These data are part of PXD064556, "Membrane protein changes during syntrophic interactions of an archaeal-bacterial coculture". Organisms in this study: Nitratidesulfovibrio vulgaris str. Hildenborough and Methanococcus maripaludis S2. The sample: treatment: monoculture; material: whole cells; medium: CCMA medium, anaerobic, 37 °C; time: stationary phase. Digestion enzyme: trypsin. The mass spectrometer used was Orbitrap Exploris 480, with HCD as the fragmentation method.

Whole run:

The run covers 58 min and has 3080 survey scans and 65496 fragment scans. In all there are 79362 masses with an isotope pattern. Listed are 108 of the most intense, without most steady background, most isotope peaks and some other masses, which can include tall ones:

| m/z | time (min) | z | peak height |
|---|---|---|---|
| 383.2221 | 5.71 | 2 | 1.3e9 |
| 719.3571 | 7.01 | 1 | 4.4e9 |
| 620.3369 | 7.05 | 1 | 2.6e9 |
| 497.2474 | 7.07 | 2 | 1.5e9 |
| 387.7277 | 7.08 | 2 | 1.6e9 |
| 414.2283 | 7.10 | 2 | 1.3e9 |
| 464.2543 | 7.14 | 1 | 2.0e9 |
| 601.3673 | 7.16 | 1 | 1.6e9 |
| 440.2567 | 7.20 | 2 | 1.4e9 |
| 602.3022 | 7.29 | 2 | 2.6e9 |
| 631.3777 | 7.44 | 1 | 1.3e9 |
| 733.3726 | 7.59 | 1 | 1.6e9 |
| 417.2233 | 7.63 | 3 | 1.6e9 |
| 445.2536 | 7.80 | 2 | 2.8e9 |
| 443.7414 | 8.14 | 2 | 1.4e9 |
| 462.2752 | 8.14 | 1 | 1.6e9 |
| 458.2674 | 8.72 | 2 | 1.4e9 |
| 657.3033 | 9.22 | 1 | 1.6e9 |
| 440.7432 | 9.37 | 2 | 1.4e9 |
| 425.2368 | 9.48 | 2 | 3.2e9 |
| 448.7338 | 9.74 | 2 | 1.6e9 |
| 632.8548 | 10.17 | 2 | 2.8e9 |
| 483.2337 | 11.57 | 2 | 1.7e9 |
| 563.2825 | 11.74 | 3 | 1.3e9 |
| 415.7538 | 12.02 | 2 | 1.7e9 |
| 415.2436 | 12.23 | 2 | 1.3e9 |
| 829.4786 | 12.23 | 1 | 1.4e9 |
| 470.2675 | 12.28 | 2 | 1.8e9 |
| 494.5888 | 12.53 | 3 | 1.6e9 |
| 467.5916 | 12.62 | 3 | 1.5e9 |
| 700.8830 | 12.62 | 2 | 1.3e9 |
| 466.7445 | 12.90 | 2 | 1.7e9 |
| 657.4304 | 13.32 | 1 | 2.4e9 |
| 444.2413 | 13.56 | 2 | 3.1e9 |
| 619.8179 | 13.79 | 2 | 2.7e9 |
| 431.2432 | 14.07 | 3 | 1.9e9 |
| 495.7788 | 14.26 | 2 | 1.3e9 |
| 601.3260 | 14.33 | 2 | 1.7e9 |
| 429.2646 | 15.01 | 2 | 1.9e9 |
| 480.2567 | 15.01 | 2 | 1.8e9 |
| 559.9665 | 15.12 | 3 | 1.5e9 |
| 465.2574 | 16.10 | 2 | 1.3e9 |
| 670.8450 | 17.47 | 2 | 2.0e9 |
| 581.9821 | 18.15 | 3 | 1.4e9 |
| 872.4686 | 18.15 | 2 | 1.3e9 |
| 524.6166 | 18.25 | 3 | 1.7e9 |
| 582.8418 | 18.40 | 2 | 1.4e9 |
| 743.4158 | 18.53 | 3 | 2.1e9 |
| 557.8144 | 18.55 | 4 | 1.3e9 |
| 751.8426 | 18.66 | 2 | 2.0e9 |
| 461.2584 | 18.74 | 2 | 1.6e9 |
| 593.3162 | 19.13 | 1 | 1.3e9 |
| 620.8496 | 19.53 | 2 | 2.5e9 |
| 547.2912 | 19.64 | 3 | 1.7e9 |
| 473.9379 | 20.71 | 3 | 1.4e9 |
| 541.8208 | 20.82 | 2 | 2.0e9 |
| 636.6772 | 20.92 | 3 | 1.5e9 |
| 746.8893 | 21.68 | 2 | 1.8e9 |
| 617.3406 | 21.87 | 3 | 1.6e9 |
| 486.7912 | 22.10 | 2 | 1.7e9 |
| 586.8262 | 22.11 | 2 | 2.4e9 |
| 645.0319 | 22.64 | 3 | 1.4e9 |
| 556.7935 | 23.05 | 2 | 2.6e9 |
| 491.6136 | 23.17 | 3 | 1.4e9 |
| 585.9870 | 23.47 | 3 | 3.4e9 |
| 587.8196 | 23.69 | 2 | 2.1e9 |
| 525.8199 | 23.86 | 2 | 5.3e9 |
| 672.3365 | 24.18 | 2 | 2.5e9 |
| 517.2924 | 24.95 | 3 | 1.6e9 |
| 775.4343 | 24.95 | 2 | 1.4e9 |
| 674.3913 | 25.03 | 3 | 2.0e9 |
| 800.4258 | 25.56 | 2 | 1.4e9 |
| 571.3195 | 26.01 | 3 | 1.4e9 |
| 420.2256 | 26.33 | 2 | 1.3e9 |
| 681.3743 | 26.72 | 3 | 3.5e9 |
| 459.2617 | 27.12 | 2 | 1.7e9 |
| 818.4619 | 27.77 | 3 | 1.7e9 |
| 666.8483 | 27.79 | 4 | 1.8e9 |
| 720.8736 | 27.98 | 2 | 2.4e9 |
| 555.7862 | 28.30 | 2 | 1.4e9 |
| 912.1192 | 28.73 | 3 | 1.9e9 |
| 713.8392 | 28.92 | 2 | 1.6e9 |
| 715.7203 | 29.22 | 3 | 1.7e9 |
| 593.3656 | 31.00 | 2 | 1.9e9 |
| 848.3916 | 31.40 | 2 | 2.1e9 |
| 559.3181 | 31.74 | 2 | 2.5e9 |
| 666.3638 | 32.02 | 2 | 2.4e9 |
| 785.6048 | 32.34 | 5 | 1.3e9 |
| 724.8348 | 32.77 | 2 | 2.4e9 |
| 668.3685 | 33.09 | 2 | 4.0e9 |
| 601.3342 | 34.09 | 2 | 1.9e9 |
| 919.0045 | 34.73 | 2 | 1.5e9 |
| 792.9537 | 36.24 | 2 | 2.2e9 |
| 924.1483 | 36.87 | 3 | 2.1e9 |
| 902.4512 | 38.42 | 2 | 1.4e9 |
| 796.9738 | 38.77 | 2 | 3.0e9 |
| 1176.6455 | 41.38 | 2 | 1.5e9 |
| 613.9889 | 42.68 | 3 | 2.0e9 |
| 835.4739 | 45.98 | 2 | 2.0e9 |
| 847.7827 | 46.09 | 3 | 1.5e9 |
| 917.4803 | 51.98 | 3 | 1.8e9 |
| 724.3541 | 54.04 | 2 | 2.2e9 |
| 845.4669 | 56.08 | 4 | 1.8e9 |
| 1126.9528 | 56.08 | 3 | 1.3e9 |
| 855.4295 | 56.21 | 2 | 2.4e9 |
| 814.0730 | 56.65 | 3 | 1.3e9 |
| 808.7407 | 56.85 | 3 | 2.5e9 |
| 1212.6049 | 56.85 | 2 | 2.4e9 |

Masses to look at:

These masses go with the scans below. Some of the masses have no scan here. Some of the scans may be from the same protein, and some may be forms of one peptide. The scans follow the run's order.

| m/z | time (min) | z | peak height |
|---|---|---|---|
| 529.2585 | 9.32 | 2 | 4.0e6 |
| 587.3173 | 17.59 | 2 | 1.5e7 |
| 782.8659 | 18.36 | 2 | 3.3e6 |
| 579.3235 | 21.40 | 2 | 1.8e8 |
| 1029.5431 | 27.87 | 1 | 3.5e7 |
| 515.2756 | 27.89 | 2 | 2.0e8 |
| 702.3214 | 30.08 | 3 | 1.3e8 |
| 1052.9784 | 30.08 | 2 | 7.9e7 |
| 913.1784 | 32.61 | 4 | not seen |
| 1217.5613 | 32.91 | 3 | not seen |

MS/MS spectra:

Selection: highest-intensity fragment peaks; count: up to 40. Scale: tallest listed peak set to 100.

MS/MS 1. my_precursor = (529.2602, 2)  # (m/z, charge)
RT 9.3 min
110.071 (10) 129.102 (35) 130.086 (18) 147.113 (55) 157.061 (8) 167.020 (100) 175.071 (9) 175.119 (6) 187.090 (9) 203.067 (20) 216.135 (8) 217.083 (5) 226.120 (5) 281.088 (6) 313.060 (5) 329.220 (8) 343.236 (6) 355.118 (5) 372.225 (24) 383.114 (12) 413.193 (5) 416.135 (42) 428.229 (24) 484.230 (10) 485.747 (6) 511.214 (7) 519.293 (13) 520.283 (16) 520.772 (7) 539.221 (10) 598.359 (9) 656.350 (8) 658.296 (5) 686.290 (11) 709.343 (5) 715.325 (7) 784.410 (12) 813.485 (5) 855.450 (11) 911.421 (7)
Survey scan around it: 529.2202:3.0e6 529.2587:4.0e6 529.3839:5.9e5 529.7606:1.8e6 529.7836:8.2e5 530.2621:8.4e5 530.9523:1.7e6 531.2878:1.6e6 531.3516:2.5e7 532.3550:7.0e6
Annotation:
  110.071 H immonium
  129.102 y1-H2O
  130.086 y1-NH3
  147.113 y1
  175.071 a2
  203.067 b2
  226.120 internal-PQ
  372.225 y3
  413.193 internal-GAHF
  428.229 y8++
  519.293 y4
  539.221 b6
  656.350 y5
  658.296 a7
  686.290 b7
  784.410 y7
  855.450 y8
Likeliest peptide: SDAGAHFPQK (firm, 99%)
From: Tungsten-containing formylmethanofuran dehydrogenase 2 subunit B (fwdB, Q6LWL8)

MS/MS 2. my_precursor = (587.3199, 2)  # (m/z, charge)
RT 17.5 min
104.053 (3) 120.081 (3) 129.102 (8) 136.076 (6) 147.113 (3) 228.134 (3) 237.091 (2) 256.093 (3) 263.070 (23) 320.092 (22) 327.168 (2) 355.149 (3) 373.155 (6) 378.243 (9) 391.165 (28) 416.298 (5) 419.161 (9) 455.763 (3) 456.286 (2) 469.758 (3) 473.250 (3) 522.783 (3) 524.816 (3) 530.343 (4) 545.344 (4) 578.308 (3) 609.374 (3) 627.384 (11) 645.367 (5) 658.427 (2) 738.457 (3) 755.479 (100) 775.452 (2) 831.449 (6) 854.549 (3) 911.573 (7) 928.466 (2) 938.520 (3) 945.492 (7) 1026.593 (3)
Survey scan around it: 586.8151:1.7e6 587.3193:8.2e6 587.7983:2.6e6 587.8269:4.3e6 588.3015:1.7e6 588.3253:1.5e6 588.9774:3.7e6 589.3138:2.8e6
Annotation:
  104.053 M immonium
  129.102 y1-H2O
  147.113 y1
  256.093 b3-CH4SO
  263.070 b2
  320.092 b3
  378.243 y6++
  391.165 a4
  416.298 y3
  419.161 b4
  456.286 y8++
  545.344 y4
  578.308 precursor-H2O++
  609.374 internal-PIELR
  658.427 y5
  738.457 y6-NH3
  755.479 y6
  854.549 y7
  911.573 y8
  1026.593 y9
Likeliest peptide: M(+15.99)DGVPIELRK (firm, 99%)
From: Tungsten-containing formylmethanofuran dehydrogenase 2 subunit B (fwdB, Q6LWL8)
Looks chimeric with: GAVNWDNRLK/2 at m/z 586.81, with b3 228.134, y4 530.343, y5 645.367, y6 831.449, y7 945.492

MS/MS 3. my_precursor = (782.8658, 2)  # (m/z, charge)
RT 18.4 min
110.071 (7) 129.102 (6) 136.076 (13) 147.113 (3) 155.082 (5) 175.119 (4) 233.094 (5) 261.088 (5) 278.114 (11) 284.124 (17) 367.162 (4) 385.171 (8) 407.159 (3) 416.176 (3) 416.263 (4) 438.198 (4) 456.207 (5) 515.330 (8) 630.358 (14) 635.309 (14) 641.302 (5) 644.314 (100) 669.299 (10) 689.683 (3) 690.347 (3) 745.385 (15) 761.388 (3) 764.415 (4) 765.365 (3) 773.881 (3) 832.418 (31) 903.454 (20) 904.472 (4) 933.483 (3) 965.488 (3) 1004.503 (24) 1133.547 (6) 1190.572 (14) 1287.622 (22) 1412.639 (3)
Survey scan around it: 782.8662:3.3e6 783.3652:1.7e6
Annotation:
  136.076 Y immonium
  155.082 internal-PG
  175.119 y1
  261.088 b2-NH3
  278.114 b2
  284.124 internal-PGE
  385.171 internal-PGET
  416.263 y3
  456.207 internal-PGETA
  515.330 y4
  630.358 y5
  635.309 y12-H2O++
  644.314 y12++
  745.385 y6
  832.418 y7
  903.454 y8
  1004.503 y9
  1133.547 y10
  1190.572 y11
  1287.622 y12
Likeliest peptide: YNPGETASN(+0.98)DVLQR (firm, 99%)
From: Tungsten-containing formylmethanofuran dehydrogenase 2 subunit B (fwdB, Q6LWL8)

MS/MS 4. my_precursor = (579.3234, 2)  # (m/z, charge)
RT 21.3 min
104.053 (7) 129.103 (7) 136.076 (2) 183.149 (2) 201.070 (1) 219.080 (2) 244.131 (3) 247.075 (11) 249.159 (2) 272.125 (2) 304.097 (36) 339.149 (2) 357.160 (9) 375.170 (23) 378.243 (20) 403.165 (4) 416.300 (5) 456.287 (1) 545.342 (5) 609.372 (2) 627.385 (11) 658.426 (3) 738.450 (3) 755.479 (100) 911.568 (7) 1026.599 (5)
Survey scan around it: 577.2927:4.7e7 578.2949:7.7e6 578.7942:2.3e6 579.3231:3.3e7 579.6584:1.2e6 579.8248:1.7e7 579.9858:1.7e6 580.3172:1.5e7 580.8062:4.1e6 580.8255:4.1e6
Relative to scan 2, the neutral mass is about 15.99 Da lighter. Shared peaks include scan 2's y3, y4, y5, y6, y6++, y8, y8++ and y9. Shifted by that mass: that scan's b2 to 247.075, b3 to 304.097, b4 to 403.165.
Annotation:
  104.053 M immonium
  129.103 y1-H2O
  219.080 a2
  247.075 b2
  272.125 internal-DGV
  304.097 b3
  375.170 a4
  378.243 y6++
  403.165 b4
  416.300 y3
  456.287 y8++
  545.342 y4
  609.372 internal-PIELR
  658.426 y5
  738.450 y6-NH3
  755.479 y6
  911.568 y8
  1026.599 y9
Likeliest peptide: MDGVPIELRK (firm, 99%)
From: Tungsten-containing formylmethanofuran dehydrogenase 2 subunit B (fwdB, Q6LWL8)

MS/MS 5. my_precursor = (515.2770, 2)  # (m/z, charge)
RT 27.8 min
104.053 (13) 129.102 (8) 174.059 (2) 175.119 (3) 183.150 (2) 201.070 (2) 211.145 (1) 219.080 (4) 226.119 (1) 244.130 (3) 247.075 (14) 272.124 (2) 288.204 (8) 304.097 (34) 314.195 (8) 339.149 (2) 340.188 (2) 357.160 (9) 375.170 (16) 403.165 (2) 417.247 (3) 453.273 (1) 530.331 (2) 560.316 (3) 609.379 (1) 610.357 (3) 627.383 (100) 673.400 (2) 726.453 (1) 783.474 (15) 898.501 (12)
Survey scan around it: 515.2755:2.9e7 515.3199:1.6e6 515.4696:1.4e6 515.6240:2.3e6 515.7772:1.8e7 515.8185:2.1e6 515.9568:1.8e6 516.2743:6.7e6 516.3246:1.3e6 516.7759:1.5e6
Compared with scan 4, this peptide measures about 128.09 Da lighter. Recurring here: scan 4's b2, b3 and b4. Moved by the same mass, divided by the ion's charge: that scan's y3 to 288.204 (y2 here), y4 to 417.247 (y3 here), y5 to 530.331 (y4 here), y6 to 627.383 (y5 here), y6++ to 314.195 (y5++ here).
Annotation:
  104.053 M immonium
  175.119 y1
  183.150 internal-PI-CO
  211.145 internal-PI
  219.080 a2
  247.075 b2
  272.124 internal-DGV
  288.204 y2
  304.097 b3
  314.195 y5++
  340.188 internal-PIE
  375.170 a4
  403.165 b4
  417.247 y3
  453.273 internal-PIEL
  530.331 y4
  609.379 y5-H2O
  610.357 y5-NH3
  627.383 y5
  726.453 y6
  783.474 y7
  898.501 y8
Likeliest peptide: MDGVPIELR (firm, 99%)
From: Tungsten-containing formylmethanofuran dehydrogenase 2 subunit B (fwdB, Q6LWL8)

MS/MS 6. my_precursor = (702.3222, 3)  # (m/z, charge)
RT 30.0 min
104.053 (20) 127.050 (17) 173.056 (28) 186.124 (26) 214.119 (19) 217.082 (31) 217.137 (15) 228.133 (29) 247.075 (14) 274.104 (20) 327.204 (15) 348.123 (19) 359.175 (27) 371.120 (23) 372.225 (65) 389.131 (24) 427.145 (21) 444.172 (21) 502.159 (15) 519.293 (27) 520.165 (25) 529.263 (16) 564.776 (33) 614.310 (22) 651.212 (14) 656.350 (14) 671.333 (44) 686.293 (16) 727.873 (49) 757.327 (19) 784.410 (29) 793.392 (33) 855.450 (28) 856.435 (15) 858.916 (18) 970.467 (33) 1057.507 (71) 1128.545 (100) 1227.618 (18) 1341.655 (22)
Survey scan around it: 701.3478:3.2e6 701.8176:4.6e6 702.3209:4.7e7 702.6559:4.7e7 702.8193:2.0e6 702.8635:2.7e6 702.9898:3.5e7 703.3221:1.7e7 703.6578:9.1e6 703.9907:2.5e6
Relative to scan 1, this peptide measures about 1047.44 Da heavier. Shared peaks include that scan's y3, y4, y5, y7 and y8.
Annotation:
  104.053 M immonium
  173.056 b2
  186.124 internal-NV-CO
  214.119 internal-NV
  217.082 internal-DT
  228.133 internal-IN
  247.075 internal-DM
  274.104 b3
  327.204 internal-INV
  348.123 internal-TDM
  359.175 internal-MIN
  371.120 b4-H2O
  372.225 y3
  389.131 b4
  502.159 b5-H2O
  519.293 y4
  529.263 y10++
  564.776 y11++
  614.310 y12++
  651.212 b6
  656.350 y5
  671.333 y13++
  727.873 y14++
  784.410 y7
  793.392 y15++
  855.450 y8
  858.916 y16++
  970.467 y9
  1057.507 y10
  1128.545 y11
  1227.618 y12
  1341.655 y13
Likeliest peptide: GDTDMMINVASDAGAHFPQK (firm, 99%)
From: Tungsten-containing formylmethanofuran dehydrogenase 2 subunit B (fwdB, Q6LWL8)

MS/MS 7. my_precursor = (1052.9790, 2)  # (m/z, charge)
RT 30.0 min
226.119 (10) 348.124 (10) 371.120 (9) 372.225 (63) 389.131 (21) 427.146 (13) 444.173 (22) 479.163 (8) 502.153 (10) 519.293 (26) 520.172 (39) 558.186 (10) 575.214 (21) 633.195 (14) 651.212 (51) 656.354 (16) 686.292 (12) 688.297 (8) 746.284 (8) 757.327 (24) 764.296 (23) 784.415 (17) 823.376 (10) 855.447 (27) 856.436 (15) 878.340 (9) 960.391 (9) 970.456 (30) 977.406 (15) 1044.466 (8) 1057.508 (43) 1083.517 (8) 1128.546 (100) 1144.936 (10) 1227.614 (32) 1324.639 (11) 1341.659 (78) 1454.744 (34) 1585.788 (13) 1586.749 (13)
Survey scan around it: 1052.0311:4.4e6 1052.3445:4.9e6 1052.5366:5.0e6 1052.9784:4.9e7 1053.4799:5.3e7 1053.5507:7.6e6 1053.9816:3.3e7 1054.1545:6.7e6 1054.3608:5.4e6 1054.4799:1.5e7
The same neutral mass as scan 6, at another charge and at about the same time. Recurring here: that scan's y4, y5, y7, y8, y10, y11, y12 and y13.
Annotation:
  226.119 internal-PQ
  348.124 internal-TDM
  371.120 b4-H2O
  372.225 y3
  389.131 b4
  479.163 internal-TDMM
  519.293 y4
  520.172 b5
  651.212 b6
  656.354 y5
  746.284 b7-H2O
  764.296 b7
  784.415 y7
  855.447 y8
  878.340 b8
  977.406 b9
  1044.466 precursor-NH3++
  1057.508 y10
  1128.546 y11
  1227.614 y12
  1324.639 y13-NH3
  1341.659 y13
  1454.744 y14
  1585.788 y15
Likeliest peptide: GDTDMMINVASDAGAHFPQK (firm, 99%)
From: Tungsten-containing formylmethanofuran dehydrogenase 2 subunit B (fwdB, Q6LWL8)

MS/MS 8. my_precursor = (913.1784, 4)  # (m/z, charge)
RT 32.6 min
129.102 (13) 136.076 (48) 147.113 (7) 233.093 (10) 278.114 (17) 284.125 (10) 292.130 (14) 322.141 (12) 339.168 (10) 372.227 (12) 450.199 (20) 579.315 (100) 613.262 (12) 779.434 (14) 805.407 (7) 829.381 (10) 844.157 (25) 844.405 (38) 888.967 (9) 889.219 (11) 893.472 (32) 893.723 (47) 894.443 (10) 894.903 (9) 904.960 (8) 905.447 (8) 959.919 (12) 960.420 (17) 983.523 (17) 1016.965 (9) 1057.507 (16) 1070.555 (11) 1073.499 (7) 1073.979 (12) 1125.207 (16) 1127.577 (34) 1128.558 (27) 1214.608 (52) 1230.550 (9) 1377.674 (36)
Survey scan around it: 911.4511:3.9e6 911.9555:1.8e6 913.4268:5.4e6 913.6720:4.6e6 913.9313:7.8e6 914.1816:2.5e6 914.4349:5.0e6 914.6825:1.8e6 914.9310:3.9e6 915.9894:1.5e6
Against scan 6, the neutral mass is about 1544.74 Da heavier. Shared peaks include scan 6's y3, y10 and y11.
Annotation:
  129.102 y1-H2O
  136.076 Y immonium
  147.113 y1
  278.114 b2
  372.227 y3
  1057.507 y10
  1073.499 y30+++
  1128.558 y11
Likeliest peptide: YNPGETASNDVLQRGDTDMMINVASDAGAHFPQK (tentative, 60%)
From: Tungsten-containing formylmethanofuran dehydrogenase 2 subunit B (fwdB, Q6LWL8), if the peptide is right

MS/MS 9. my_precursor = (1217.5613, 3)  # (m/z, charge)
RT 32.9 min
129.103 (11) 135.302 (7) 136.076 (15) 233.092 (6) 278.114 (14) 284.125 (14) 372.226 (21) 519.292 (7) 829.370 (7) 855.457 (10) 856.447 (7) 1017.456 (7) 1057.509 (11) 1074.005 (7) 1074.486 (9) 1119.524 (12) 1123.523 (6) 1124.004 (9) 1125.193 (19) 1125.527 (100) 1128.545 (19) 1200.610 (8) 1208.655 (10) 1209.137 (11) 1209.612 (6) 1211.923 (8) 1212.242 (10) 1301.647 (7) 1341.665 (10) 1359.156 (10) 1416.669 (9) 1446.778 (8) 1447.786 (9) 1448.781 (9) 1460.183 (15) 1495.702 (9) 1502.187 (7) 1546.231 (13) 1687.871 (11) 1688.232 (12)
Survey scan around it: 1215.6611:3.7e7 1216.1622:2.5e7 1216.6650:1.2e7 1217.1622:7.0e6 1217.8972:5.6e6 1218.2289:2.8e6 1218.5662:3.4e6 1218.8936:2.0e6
Annotation:
  129.103 y1-H2O
  136.076 Y immonium
  278.114 b2
  284.125 internal-PGE
  372.226 y3
  519.292 y4
  855.457 y8
  1057.509 y10
  1125.193 y32+++
  1128.545 y11
  1209.612 y12-H2O
  1301.647 y24++
  1341.665 y13
  1359.156 y25++
Likeliest peptide: YNPGETASNDVLQ(+0.98)RGDTDMMINVASDAGAHFPQK (tentative, 40%); or YNPGETASNDVLQR(+0.98)GDTDMMINVASDAGAHFPQK (speculative, 10%); or YNPGETASNDVLQRGDTDMMINVASDAGAHFPQK picked at isotope +1 (speculative, 10%); or YNPGETASN(+0.98)DVLQRGDTDMMINVASDAGAHFPQK (speculative, 10%)
From: Tungsten-containing formylmethanofuran dehydrogenase 2 subunit B (fwdB, Q6LWL8), if the peptide is right

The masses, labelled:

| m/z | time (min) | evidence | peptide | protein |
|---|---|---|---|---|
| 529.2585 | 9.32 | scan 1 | SDAGAHFPQK | fwdB |
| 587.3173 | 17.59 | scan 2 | M(+15.99)DGVPIELRK | fwdB |
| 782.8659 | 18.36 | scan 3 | YNPGETASN(+0.98)DVLQR | fwdB |
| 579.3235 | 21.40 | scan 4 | MDGVPIELRK | fwdB |
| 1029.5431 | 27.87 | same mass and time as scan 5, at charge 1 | MDGVPIELR | fwdB |
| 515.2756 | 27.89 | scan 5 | MDGVPIELR | fwdB |
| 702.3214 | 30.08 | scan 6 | GDTDMMINVASDAGAHFPQK | fwdB |
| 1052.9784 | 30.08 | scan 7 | GDTDMMINVASDAGAHFPQK | fwdB |
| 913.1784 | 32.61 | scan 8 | YNPGETASNDVLQRGDTDMMINVASDAGAHFPQK (uncertain) | fwdB, if the peptide is right |
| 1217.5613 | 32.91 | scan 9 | YNPGETASNDVLQ(+0.98)RGDTDMMINVASDAGAHFPQK (only a guess) | fwdB, if the peptide is right |

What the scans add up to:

- Scans 1, 2, 3, 4, 5, 6 and 7: 5 peptides of Tungsten-containing formylmethanofuran dehydrogenase 2 subunit B (fwdB, Q6LWL8). These scans cover residues 322-355 and 399-408 of its 434 residues. Scans 8 and 9 may belong here too.